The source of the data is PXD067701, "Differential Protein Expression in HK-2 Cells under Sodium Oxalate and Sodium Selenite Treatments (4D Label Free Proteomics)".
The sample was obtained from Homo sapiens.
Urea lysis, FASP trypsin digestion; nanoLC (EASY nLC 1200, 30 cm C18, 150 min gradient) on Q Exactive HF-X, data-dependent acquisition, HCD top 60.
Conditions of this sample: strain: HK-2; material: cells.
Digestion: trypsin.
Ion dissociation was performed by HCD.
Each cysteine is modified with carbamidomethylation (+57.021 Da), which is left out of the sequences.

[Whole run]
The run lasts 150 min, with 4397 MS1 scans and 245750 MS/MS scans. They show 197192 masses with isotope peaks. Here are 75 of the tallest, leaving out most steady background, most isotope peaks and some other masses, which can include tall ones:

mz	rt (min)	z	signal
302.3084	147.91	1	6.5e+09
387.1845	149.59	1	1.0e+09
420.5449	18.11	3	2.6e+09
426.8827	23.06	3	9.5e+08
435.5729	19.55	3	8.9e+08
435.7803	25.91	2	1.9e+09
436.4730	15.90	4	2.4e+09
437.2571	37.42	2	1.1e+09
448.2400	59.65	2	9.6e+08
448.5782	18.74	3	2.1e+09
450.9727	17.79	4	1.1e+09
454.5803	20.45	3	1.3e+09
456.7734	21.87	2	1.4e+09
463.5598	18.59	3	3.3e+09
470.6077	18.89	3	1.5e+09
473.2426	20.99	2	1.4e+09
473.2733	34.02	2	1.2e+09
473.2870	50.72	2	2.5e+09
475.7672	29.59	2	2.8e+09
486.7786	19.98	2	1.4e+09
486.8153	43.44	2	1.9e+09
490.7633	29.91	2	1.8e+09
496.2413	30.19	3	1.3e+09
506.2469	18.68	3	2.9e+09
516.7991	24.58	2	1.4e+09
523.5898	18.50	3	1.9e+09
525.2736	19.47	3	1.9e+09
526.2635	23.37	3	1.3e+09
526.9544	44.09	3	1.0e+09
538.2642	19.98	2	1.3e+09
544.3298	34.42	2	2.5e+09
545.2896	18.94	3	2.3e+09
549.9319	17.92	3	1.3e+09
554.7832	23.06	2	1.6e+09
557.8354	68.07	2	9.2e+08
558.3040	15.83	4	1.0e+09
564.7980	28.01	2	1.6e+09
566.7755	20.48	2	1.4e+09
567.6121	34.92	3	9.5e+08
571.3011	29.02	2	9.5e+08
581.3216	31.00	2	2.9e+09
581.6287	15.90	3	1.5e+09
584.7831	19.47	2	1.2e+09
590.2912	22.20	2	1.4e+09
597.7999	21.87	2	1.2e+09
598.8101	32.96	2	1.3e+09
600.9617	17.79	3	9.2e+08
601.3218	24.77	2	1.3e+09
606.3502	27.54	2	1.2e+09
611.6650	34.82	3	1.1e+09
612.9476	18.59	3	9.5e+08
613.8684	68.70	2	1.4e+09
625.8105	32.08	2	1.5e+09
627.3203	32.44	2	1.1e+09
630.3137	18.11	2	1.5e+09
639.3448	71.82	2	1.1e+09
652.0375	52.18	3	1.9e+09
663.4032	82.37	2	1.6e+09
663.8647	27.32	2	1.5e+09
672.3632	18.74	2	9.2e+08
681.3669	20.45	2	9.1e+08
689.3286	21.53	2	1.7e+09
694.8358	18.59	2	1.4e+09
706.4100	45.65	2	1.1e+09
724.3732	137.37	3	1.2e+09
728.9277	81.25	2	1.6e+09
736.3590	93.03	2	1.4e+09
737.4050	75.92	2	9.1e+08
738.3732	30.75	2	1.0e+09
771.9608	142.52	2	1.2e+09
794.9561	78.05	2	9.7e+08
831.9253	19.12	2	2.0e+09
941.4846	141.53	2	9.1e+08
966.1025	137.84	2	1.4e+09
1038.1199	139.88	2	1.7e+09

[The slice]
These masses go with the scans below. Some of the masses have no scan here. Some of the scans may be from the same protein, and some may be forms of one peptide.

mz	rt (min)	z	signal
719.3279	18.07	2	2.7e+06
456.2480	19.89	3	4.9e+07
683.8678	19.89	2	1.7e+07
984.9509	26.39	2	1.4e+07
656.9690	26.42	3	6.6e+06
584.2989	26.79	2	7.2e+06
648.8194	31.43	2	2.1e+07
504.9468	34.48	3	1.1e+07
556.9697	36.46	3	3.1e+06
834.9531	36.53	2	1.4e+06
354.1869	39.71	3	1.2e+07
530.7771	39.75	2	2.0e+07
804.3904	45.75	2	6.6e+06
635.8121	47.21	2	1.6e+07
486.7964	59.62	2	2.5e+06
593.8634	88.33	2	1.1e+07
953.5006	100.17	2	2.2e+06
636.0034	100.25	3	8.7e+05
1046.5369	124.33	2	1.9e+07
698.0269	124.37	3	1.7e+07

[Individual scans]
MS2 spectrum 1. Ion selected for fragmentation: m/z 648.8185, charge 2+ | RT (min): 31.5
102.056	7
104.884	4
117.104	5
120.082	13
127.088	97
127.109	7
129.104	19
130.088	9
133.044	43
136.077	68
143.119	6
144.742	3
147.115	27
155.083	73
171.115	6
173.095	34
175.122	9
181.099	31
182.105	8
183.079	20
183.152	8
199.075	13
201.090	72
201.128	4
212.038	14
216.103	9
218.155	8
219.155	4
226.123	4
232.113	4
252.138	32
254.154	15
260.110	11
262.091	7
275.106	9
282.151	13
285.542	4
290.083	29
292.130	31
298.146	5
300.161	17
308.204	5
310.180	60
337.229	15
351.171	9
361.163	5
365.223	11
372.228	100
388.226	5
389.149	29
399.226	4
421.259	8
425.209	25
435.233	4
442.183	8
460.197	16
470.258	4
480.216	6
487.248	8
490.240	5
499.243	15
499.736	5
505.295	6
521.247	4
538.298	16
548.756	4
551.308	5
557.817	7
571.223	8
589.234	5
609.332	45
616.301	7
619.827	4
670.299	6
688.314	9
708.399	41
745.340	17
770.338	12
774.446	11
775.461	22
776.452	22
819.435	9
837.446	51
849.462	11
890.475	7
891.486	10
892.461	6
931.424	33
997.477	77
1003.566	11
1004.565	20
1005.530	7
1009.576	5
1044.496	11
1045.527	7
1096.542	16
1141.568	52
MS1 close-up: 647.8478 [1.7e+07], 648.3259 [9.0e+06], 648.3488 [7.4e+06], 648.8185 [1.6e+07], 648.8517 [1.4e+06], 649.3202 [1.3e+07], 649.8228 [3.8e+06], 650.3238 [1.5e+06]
Labelled peaks:
102.056  a1+
129.104  y1-H2O+
130.088  y1-NH3+
133.044  immonium C(cam)
136.077  immonium Y
147.115  y1+
173.095  a2+
183.079  b2-H2O+
201.090  b2+
282.151  b3-H2O+
300.161  b3+
310.180  y2+
399.226  int. VALD
425.209  y3+
442.183  b4-H2O+
460.197  b4+
490.240  y8-H2O++
499.243  y8++
538.298  y4+
571.223  b5-H2O+
589.234  b5+
609.332  y5+
670.299  b6-H2O+
708.399  y6+
819.435  y7-H2O+
837.446  y7+
997.477  y8+
1096.542  y9+
Peptide: EAVCEVALDYK [confident]
Likely co-fragmented peptide: GPPLWEEDPGAK [z=2] - b2+ 155.083, y2+ 218.155, b3+ 252.138, b4+ 365.223, y4+ 372.228, b5+ 551.308, y6+ 616.301, y8+ 931.424, y10+ 1141.568

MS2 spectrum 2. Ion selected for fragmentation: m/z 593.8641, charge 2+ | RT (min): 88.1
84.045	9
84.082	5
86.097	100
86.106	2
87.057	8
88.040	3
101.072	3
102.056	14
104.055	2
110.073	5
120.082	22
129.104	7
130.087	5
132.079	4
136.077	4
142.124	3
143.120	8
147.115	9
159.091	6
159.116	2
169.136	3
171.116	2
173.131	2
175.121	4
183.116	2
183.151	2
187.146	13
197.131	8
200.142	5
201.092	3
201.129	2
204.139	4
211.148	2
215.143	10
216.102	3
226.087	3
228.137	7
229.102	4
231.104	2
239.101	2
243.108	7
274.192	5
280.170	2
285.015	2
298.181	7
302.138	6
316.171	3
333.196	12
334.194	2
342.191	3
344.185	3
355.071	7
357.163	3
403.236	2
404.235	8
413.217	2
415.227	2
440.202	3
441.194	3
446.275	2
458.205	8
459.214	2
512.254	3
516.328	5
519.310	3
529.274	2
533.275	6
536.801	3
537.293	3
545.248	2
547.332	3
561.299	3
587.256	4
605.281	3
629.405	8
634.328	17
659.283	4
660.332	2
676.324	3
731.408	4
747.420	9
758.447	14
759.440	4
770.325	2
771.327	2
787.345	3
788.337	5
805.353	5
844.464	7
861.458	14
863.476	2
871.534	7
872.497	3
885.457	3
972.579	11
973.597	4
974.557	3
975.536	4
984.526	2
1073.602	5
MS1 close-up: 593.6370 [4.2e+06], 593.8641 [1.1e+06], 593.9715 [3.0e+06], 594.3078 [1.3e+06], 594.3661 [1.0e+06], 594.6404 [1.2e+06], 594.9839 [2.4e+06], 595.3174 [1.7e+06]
Labelled peaks:
84.045  immonium E-H2O
86.097  immonium L/I
102.056  immonium E
175.121  y1+
187.146  a2+
197.131  b2-H2O+
215.143  b2+
274.192  y2+
298.181  b3-H2O+
344.185  int. TLE
403.236  y3+
516.328  y4+
629.405  y5+
758.447  y6+
871.534  y7+
972.579  y8+
Peptide: LTTLELLEVR [confident]

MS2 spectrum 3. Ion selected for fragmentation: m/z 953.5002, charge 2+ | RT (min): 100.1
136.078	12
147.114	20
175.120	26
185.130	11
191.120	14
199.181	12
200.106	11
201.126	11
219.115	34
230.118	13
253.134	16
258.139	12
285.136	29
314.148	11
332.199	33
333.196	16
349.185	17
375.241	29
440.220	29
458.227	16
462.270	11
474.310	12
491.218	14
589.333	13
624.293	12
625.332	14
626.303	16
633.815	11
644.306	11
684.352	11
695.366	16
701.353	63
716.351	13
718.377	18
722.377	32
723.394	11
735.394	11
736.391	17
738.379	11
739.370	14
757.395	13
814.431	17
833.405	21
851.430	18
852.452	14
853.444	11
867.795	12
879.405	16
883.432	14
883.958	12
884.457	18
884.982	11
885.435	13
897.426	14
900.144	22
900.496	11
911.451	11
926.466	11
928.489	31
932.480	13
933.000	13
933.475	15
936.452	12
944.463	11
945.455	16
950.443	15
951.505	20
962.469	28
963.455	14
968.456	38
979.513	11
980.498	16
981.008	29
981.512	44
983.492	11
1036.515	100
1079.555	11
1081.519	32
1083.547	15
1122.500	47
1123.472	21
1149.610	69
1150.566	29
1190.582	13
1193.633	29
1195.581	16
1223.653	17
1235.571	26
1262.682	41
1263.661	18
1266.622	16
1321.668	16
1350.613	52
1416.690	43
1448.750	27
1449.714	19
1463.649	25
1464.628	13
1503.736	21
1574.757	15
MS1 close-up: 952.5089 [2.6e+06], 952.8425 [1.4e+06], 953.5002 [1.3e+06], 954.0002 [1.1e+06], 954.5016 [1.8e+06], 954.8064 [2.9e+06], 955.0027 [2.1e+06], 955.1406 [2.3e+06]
Labelled peaks:
136.078  immonium Y
175.120  y1+
349.185  y3+
440.220  b5-H2O+
458.227  b5+
462.270  y4+
625.332  y5+
626.303  b6-H2O+
644.306  b6+
722.377  y6+
739.370  b7-H2O+
757.395  b7+
833.405  y7-H2O+
851.430  y7+
852.452  b8-H2O+
962.469  y8-NH3+
1036.515  y9+
1149.610  y10+
1262.682  y11+
1263.661  b12-H2O+
1448.750  y12+
Peptide: SVAEAWLLGQEPYLSSR [confident]

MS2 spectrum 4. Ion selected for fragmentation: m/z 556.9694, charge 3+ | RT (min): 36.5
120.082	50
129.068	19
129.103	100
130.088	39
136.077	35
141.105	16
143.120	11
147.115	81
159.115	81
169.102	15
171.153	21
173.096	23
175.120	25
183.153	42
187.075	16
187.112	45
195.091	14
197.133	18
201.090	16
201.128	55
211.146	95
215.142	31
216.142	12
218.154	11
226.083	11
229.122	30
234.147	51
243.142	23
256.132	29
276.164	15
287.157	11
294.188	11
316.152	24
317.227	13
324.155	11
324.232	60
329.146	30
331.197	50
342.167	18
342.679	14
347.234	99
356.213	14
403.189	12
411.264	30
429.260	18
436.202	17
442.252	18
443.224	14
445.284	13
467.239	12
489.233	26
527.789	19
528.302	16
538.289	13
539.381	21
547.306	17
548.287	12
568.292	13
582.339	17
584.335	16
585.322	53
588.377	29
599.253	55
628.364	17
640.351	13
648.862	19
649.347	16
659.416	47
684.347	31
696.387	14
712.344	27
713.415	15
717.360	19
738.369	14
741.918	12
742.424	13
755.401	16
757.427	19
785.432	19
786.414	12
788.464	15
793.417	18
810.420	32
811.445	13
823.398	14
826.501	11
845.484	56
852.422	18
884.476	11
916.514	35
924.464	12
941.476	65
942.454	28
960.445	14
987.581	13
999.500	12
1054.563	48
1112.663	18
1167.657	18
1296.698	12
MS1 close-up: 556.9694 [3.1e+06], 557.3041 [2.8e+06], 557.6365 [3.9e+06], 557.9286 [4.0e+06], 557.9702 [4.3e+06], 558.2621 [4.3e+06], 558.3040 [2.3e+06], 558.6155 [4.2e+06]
Labelled peaks:
129.103  y1-H2O+
130.088  y1-NH3+
147.115  y1+
159.115  y3++
169.102  b2-H2O+
187.112  b2+
256.132  b3-H2O+
317.227  y3+
445.284  y4+
527.789  y9++
582.339  y5+
584.335  y10++
696.387  y6+
793.417  y7-NH3+
941.476  y8+
1054.563  y9+
1167.657  y10+
1296.698  y11+
Peptide: VSSVELLMNNHQGIK [confident]

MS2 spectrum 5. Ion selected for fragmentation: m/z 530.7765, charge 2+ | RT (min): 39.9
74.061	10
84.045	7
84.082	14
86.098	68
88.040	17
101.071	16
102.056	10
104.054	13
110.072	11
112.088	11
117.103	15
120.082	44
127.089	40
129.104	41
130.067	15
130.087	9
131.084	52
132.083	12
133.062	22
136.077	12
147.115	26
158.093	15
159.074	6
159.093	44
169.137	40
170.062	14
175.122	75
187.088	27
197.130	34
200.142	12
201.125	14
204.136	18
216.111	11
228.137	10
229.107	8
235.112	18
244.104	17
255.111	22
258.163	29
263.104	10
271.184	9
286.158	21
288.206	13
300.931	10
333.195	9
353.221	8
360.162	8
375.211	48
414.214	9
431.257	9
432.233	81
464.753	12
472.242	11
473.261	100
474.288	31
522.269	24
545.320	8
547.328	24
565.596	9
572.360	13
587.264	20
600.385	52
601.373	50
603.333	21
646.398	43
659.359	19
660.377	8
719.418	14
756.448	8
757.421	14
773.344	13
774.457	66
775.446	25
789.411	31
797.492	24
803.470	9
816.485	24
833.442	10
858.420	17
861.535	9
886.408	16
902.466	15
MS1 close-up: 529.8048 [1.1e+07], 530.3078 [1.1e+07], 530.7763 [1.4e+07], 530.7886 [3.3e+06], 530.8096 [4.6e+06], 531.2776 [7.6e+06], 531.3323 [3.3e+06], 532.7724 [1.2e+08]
Labelled peaks:
84.045  immonium E-H2O
86.098  immonium L/I
88.040  a1+
102.056  immonium E
112.088  immonium R-NH3
158.093  y1-NH3+
159.093  immonium W
175.122  y1+
255.111  b2-NH3+
271.184  y2-NH3+
288.206  y2+
464.753  y6-NH3++
473.261  y6++
474.288  y3+
522.269  prec-NH3++
587.264  b4+
603.333  y4+
773.344  b5+
789.411  y5+
Peptide: DRWEWLR [confident]

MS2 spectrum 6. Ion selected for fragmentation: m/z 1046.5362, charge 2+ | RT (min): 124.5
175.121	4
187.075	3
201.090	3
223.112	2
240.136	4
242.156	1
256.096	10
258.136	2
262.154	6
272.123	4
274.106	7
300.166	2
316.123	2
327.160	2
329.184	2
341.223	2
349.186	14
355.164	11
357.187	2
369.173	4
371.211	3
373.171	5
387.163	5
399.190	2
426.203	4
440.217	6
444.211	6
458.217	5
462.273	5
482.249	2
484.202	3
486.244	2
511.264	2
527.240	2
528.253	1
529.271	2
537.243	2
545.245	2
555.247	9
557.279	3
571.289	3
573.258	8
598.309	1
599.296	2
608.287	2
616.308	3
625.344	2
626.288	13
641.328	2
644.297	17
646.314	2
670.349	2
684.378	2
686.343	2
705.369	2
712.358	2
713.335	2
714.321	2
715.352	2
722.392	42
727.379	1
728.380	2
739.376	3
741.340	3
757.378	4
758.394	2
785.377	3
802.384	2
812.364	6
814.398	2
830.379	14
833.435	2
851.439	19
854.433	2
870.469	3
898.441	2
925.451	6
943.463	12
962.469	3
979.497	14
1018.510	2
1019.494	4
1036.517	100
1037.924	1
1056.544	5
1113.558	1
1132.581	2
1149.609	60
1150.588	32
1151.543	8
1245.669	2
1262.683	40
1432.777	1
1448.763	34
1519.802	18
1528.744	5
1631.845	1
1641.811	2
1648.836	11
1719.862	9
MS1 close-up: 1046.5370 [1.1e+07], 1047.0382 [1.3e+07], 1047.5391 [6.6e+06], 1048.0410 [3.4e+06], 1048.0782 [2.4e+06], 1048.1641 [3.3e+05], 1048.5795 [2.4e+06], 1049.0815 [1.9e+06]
Relative to scan 3, this peptide measures about 186.07 Da heavier. Shared peaks include that scan's y4+, y5+, y6+, y7+, y9+, y10+, y11+ and y12+. Shifted by that mass: that scan's b5+ to 644.297 (b7+ here), b6+ to 830.379 (b8+ here), b7+ to 943.463 (b9+ here).
Labelled peaks:
175.121  y1+
187.075  b2+
201.090  int. AE
256.096  b3-H2O+
262.154  y2+
274.106  b3+
329.184  int. ASVA
349.186  y3+
355.164  b4-H2O+
371.211  int. AWL
373.171  b4+
426.203  b5-H2O+
444.211  b5+
462.273  y4+
555.247  b6-H2O+
573.258  b6+
625.344  y5+
626.288  b7-H2O+
644.297  b7+
705.369  y6-NH3+
722.392  y6+
802.384  a8+
812.364  b8-H2O+
830.379  b8+
833.435  y7-H2O+
851.439  y7+
925.451  b9-H2O+
943.463  b9+
962.469  y8-NH3+
979.497  y8+
1018.510  y9-H2O+
1019.494  y9-NH3+
1036.517  y9+
1056.544  b10+
1113.558  b11+
1132.581  y10-NH3+
1149.609  y10+
1245.669  y11-NH3+
1262.683  y11+
1448.763  y12+
1519.802  y13+
1631.845  y14-NH3+
1648.836  y14+
1719.862  y15+
Peptide: DASVAEAWLLGQEPYLSSR [confident]

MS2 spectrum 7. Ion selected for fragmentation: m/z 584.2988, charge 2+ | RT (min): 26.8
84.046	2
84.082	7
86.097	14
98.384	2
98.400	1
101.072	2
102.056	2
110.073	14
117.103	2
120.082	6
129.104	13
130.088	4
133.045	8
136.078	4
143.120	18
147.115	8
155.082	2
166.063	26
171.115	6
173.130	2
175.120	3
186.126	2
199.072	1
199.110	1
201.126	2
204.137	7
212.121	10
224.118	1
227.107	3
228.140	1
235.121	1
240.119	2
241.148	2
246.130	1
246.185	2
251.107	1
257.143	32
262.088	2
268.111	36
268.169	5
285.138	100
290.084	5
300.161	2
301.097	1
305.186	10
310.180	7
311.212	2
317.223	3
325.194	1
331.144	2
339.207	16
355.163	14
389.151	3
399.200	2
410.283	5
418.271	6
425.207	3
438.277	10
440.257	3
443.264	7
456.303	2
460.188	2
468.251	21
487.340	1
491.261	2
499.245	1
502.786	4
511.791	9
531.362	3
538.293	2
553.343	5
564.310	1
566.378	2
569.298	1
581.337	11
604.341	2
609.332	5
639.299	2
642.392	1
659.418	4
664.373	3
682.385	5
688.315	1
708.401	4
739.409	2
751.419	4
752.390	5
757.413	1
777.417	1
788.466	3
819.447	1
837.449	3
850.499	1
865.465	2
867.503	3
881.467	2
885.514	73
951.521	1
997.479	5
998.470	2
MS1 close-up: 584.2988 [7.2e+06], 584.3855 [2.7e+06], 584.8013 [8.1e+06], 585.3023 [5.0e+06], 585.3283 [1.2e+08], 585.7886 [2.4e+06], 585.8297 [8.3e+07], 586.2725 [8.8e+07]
Relative to scan 1, this peptide measures about 129.04 Da lighter. The peaks in common include scan 1's y2+, y3+, y4+, y5+, y6+, y7+, y8+ and y8++. Shifted by that mass: scan 1's b5+ to 460.188 (b4+ here).
Labelled peaks:
84.046  immonium E-H2O
84.082  immonium K-NH3
86.097  immonium L/I
102.056  immonium E
129.104  y1-H2O+
130.088  y1-NH3+
133.045  immonium C(cam)
136.078  immonium Y
143.120  a2+
147.115  y1+
171.115  b2+
310.180  y2+
331.144  b3+
425.207  y3+
460.188  b4+
499.245  y8++
538.293  y4+
609.332  y5+
708.401  y6+
837.449  y7+
997.479  y8+
Peptide: AVCEVALDYK [probable]

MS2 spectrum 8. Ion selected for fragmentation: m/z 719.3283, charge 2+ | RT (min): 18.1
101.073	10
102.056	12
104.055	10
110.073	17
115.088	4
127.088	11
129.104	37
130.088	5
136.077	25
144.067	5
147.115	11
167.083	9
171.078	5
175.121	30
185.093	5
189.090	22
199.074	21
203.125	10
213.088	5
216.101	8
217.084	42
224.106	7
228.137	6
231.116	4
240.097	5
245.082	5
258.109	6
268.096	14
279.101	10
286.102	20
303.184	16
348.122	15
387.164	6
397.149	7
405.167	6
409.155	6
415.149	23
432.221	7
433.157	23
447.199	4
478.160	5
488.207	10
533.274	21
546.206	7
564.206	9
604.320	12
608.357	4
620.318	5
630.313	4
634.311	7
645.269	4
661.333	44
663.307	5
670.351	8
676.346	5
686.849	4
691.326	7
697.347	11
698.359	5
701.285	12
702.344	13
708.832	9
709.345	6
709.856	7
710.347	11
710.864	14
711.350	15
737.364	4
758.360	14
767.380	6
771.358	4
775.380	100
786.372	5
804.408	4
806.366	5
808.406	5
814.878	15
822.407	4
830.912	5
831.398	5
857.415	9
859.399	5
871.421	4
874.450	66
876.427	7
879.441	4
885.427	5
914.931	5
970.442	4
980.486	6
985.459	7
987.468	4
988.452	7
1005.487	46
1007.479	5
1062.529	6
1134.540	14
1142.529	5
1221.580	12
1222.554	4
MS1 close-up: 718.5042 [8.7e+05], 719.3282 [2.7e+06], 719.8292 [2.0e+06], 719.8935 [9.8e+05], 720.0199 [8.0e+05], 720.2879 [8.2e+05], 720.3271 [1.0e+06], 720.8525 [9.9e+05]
Labelled peaks:
101.073  immonium Q
102.056  immonium E
104.055  immonium M
175.121  y1+
189.090  a2+
199.074  b2-H2O+
217.084  b2+
258.109  int. EQ
286.102  b3-H2O+
303.184  y2+
405.167  a4+
415.149  b4-H2O+
432.221  y3+
433.157  b4+
533.274  y4+
564.206  b5+
604.320  y5+
645.269  b6-H2O+
661.333  y6+
758.360  y7-NH3+
775.380  y7+
857.415  y8-NH3+
874.450  y8+
987.468  y9-H2O+
988.452  y9-NH3+
1005.487  y9+
1134.540  y10+
1221.580  y11+
Peptide: DTSEMVNGATEQR [confident]

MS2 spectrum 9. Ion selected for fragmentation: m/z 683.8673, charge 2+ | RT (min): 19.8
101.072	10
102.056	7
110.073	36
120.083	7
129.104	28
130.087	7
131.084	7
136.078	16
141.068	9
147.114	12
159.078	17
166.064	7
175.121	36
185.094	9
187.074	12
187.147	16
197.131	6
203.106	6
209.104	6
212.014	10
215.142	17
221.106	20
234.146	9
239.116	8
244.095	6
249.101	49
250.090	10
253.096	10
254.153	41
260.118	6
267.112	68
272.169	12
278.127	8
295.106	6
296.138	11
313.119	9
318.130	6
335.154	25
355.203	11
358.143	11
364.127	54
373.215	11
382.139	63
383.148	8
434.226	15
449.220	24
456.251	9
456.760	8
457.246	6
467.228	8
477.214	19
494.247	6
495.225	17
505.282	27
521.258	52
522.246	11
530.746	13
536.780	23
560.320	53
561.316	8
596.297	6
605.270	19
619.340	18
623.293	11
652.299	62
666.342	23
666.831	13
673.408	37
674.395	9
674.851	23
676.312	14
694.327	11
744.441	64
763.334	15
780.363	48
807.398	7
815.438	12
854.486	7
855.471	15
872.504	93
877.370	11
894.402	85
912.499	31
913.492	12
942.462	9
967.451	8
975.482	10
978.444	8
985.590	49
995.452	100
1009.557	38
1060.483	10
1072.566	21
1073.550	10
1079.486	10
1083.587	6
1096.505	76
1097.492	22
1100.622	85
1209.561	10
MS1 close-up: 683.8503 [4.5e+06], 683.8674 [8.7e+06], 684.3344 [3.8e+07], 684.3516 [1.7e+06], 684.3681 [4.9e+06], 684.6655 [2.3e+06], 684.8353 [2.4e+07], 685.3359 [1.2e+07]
Labelled peaks:
101.072  immonium Q
102.056  a1+
110.073  immonium H
175.121  y1+
239.116  a2+
249.101  b2-H2O+
267.112  b2+
364.127  b3-H2O+
382.139  b3+
467.228  a4+
477.214  b4-H2O+
495.225  b4+
560.320  y5+
605.270  b5-H2O+
619.340  y11++
623.293  b5+
673.408  y6+
674.851  prec-H2O++
676.312  b6-H2O+
694.327  b6+
744.441  y7+
807.398  b7+
854.486  y8-H2O+
855.471  y8-NH3+
872.504  y8+
985.590  y9+
1083.587  y10-NH3+
1100.622  y10+
Peptide: EHDIQALGTQVR [confident]

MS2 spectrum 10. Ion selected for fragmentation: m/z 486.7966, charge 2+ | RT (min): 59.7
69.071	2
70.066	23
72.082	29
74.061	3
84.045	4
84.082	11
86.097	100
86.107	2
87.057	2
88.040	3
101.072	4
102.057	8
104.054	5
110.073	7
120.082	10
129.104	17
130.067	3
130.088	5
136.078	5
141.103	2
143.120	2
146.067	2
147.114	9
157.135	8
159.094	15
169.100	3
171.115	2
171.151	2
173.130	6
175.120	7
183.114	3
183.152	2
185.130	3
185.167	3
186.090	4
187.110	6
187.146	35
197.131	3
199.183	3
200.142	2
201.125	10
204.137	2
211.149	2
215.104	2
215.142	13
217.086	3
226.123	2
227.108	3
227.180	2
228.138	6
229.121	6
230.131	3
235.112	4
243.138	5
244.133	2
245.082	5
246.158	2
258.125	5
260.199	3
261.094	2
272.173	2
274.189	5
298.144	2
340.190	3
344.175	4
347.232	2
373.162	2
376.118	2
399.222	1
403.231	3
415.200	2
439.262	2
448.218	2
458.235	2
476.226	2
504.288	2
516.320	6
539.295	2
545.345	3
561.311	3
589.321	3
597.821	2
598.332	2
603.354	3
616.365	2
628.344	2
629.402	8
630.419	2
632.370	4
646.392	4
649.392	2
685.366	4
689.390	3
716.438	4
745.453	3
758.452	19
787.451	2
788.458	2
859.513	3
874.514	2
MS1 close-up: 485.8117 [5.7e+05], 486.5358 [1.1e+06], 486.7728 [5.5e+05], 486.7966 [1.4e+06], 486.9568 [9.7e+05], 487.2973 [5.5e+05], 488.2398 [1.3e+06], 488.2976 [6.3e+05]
Against scan 2, this peptide measures about 214.13 Da lighter. Shared peaks include that scan's y1+, y2+, y3+, y4+, y5+ and y6+.
Labelled peaks:
72.082  immonium V
74.061  a1+
84.045  immonium E-H2O
86.097  immonium L/I
102.057  immonium E
175.120  y1+
187.146  a2+
197.131  b2-H2O+
201.125  int. EV-CO
215.142  b2+
229.121  int. EV
274.189  y2+
403.231  y3+
439.262  b4-H2O+
516.320  y4+
629.402  y5+
758.452  y6+
Peptide: TLELLEVR [probable]

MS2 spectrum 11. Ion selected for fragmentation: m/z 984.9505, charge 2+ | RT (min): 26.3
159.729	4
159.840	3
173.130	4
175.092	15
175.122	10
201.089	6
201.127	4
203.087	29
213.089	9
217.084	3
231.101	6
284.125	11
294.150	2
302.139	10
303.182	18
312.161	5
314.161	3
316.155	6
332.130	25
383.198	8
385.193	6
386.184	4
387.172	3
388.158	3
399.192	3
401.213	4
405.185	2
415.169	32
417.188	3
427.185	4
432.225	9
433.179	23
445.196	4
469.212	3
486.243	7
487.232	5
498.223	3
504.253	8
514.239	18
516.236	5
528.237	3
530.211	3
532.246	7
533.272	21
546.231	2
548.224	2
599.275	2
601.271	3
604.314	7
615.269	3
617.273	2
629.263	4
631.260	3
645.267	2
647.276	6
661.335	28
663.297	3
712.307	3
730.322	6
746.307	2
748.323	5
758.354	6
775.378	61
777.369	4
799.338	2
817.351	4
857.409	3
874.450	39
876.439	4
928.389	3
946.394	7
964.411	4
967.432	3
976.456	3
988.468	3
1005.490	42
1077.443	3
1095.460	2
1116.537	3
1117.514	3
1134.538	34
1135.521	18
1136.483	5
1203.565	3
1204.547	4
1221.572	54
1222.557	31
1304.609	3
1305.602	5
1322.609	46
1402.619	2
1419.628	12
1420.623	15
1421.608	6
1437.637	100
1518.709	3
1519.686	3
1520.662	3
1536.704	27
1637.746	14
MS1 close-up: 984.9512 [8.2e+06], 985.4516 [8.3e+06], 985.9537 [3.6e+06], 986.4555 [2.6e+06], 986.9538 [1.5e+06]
Against scan 8, this peptide measures about 531.24 Da heavier. Shared peaks include scan 8's y4+, y5+, y6+, y7+, y8+, y9+, y10+ and y11+. Shifted by that mass: that scan's b2+ to 748.323 (b7+ here), b4+ to 964.411 (b9+ here), b5+ to 1095.460 (b10+ here).
Labelled peaks:
173.130  int. TV-CO
175.092  a2+
175.122  y1+
201.089  int. AE
201.127  int. TV
203.087  b2+
213.089  int. ET-H2O
217.084  int. DT
231.101  int. ET
284.125  int. AET-H2O
302.139  int. AET
303.182  y2+
316.155  int. TVD
332.130  b3+
405.185  a4+
415.169  b4-H2O+
432.225  y3+
433.179  b4+
445.196  int. ETVD
504.253  a5+
514.239  b5-H2O+
516.236  y4-NH3+
532.246  b5+
533.272  y4+
604.314  y5+
629.263  b6-H2O+
647.276  b6+
661.335  y6+
730.322  b7-H2O+
748.323  b7+
758.354  y7-NH3+
775.378  y7+
817.351  b8-H2O+
857.409  y8-NH3+
874.450  y8+
946.394  b9-H2O+
964.411  b9+
988.468  y9-NH3+
1005.490  y9+
1077.443  b10-H2O+
1095.460  b10+
1116.537  y10-H2O+
1117.514  y10-NH3+
1134.538  y10+
1203.565  y11-H2O+
1204.547  y11-NH3+
1221.572  y11+
1304.609  y12-H2O+
1305.602  y12-NH3+
1322.609  y12+
1419.628  y13-H2O+
1420.623  y13-NH3+
1437.637  y13+
1518.709  y14-H2O+
1519.686  y14-NH3+
1520.662  b15-NH3+
1536.704  y14+
1637.746  y15+
Peptide: MAETVDTSEMVNGATEQR [confident]

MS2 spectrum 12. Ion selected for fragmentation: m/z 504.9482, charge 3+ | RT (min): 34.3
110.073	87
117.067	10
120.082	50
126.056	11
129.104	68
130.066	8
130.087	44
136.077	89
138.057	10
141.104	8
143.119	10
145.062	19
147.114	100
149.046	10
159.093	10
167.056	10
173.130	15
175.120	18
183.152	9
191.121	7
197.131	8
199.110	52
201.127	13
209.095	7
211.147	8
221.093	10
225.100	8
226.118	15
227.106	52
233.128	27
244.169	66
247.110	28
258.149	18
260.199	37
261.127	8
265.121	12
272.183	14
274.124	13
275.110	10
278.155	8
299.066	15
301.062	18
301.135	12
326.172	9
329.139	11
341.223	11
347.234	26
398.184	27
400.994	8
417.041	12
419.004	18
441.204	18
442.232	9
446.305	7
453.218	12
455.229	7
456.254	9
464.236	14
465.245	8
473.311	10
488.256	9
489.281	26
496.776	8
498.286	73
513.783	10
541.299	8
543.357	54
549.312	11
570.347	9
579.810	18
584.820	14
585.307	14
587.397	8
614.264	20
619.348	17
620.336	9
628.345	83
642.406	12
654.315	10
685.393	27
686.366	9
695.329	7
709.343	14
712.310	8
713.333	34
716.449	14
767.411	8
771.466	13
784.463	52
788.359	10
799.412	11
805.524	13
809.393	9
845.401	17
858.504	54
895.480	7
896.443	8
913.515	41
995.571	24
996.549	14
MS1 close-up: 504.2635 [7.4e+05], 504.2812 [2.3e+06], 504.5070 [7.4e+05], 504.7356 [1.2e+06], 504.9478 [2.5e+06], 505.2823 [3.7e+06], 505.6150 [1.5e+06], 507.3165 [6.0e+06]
Labelled peaks:
110.073  immonium H
117.067  a2+
129.104  y1-H2O+
130.087  y1-NH3+
136.077  immonium Y
145.062  b2+
147.114  y1+
258.149  b3+
260.199  y2+
272.183  y5++
326.172  int. EVP
347.234  y3+
398.184  int. PYH
446.305  y4+
453.218  int. HSEV
489.281  y9-H2O++
498.286  y9++
543.357  y5+
579.810  y10++
614.264  int. PYHSE
619.348  y11-H2O++
628.345  y11++
713.333  int. PYHSEV
771.466  y7+
858.504  y8+
995.571  y9+
Peptide: SGIPYHSEVPVSLK [confident]

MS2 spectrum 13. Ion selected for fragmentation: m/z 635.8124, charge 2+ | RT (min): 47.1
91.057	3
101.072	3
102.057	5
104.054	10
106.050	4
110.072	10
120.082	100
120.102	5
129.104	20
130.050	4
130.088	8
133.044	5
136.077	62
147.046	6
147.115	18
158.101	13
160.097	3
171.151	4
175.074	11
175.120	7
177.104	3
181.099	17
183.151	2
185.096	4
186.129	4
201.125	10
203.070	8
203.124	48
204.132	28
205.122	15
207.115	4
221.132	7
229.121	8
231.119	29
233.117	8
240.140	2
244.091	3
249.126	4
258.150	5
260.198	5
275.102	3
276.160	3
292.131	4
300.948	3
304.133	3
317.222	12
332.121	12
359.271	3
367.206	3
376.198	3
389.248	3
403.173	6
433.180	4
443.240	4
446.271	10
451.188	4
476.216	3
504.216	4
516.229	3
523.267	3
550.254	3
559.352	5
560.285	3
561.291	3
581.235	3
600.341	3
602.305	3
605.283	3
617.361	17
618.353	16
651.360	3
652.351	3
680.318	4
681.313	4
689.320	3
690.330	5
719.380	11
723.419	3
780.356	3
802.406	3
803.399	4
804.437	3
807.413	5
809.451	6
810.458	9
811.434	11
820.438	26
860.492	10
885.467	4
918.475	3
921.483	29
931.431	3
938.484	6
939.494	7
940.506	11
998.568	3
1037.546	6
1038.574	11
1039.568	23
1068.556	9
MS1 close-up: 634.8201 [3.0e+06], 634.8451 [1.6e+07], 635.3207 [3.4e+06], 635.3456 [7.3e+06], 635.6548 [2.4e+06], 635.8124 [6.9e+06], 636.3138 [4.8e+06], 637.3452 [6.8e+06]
Labelled peaks:
102.057  immonium E
120.082  immonium F
129.104  y1-H2O+
130.088  y1-NH3+
133.044  immonium C(cam)
147.115  y1+
175.074  a2+
203.070  b2+
317.222  y3+
403.173  int. CIE
433.180  b4-H2O+
446.271  y4+
451.188  b4+
504.216  int. TCIE
559.352  y5+
719.380  y6+
803.399  y7-NH3+
820.438  y7+
921.483  y8+
1068.556  y9+
Peptide: DSFTTCIELGK [confident]

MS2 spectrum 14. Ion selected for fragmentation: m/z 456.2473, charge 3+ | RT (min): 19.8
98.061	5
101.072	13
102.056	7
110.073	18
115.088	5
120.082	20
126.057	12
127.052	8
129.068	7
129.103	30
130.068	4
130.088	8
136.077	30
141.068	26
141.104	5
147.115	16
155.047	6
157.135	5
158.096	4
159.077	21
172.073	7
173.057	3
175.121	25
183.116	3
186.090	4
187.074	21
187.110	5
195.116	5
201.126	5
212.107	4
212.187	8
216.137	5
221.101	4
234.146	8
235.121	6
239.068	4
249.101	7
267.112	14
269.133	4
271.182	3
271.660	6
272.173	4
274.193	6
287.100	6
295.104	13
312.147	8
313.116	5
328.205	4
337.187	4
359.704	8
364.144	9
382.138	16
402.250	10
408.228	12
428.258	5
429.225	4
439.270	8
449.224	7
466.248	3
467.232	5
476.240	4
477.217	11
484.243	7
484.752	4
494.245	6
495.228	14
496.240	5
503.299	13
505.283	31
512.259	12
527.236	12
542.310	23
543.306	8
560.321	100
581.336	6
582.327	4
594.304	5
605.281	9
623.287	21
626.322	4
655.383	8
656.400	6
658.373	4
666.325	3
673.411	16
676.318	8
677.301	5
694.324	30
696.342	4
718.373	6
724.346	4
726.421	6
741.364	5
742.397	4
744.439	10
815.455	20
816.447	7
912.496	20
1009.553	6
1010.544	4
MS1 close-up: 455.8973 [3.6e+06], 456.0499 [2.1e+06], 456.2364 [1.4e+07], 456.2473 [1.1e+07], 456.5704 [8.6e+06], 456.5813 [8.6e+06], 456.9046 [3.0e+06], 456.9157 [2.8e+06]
Same neutral mass as scan 9, at another charge and at about the same time. The peaks in common include that scan's b3+, b4+, b5+, b6+, y1+, y5+, y6+ and y7+.
Labelled peaks:
101.072  immonium Q
102.056  a1+
110.073  immonium H
158.096  y1-NH3+
175.121  y1+
249.101  b2-H2O+
267.112  b2+
271.660  y5-H2O++
274.193  y2+
312.147  b5++
328.205  y6-H2O++
382.138  b3+
402.250  y3+
467.232  a4+
477.217  b4-H2O+
494.245  int. HDIQ
495.228  b4+
503.299  y4+
542.310  y5-H2O+
560.321  y5+
605.281  b5-H2O+
623.287  b5+
666.325  a6+
673.411  y6+
676.318  b6-H2O+
677.301  b6-NH3+
694.324  b6+
744.439  y7+
Peptide: EHDIQALGTQVR [confident]

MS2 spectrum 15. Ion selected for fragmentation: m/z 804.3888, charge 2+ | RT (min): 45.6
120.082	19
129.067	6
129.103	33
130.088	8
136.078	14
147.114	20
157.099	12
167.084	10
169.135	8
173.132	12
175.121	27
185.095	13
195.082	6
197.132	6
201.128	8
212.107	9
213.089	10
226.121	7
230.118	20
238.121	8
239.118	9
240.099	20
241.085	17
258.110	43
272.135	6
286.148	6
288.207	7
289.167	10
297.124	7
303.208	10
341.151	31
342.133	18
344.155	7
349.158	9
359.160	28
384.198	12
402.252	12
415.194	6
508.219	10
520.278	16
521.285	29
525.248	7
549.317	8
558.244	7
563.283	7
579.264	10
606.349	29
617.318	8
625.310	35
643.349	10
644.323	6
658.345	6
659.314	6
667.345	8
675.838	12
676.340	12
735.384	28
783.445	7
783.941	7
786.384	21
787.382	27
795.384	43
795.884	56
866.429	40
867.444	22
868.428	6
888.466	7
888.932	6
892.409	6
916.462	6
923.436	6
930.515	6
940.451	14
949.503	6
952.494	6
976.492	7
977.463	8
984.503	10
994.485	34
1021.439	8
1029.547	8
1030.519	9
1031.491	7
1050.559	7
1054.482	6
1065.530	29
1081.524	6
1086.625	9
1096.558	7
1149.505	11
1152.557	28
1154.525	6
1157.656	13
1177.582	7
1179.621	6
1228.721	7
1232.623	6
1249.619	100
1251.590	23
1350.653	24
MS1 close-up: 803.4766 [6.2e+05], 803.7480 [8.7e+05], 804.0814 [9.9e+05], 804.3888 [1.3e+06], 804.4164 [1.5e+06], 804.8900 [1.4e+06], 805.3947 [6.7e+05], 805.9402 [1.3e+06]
Labelled peaks:
120.082  immonium F
157.099  int. PS-CO
167.084  int. PS-H2O
175.121  y1+
185.095  int. PS
230.118  a2+
240.099  b2-H2O+
241.085  b2-NH3+
258.110  b2+
272.135  y2-NH3+
289.167  y2+
341.151  b3-H2O+
342.133  b3-NH3+
359.160  b3+
402.252  y3+
549.317  y4+
606.349  y5+
625.310  y11++
675.838  y12++
676.340  y12++ 13C
735.384  y6+
795.384  prec-H2O++
795.884  prec-NH3++
866.429  y7+
976.492  y8-H2O+
977.463  y8-NH3+
994.485  y8+
1065.530  y9+
1152.557  y10+
1249.619  y11+
1350.653  y12+
Peptide: QETPSAQMEGFLNR [confident]

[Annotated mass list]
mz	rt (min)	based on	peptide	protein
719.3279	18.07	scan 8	DTSEMVNGATEQR	SPTBN1
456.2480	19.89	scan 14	EHDIQALGTQVR	SPTBN1
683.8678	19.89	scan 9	EHDIQALGTQVR	SPTBN1
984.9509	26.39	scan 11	MAETVDTSEMVNGATEQR	SPTBN1
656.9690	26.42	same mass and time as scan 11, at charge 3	MAETVDTSEMVNGATEQR	SPTBN1
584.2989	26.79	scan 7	AVCEVALDYK	SPTBN1
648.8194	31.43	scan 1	EAVCEVALDYK	SPTBN1
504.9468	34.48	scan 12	SGIPYHSEVPVSLK	SPTBN1
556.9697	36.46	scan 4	VSSVELLMNNHQGIK	SPTBN1
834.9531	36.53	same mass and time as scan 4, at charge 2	VSSVELLMNNHQGIK	SPTBN1
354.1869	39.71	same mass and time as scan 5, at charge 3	DRWEWLR	SPTBN1
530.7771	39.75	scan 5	DRWEWLR	SPTBN1
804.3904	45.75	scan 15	QETPSAQMEGFLNR	SPTBN1
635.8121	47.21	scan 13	DSFTTCIELGK	SPTBN1
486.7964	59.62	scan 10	TLELLEVR	SPTBN1
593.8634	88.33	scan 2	LTTLELLEVR	SPTBN1
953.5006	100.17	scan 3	SVAEAWLLGQEPYLSSR	SPTBN1
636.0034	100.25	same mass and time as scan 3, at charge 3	SVAEAWLLGQEPYLSSR	SPTBN1
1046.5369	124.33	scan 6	DASVAEAWLLGQEPYLSSR	SPTBN1
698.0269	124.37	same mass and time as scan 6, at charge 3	DASVAEAWLLGQEPYLSSR	SPTBN1

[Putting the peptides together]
- Scans 1, 2, 3, 4, 5, 6, 7, 8, 9, 10, 11, 12, 13, 14 and 15: 14 peptides of Spectrin beta chain, non-erythrocytic 1 (SPTBN1, Q01082). These scans cover residues 1850-1861, 1943-1957, 1965-1975, 2008-2014, 2025-2043, 2079-2088, 2141-2158, 2193-2206 and 2245-2269 of its 2364 residues.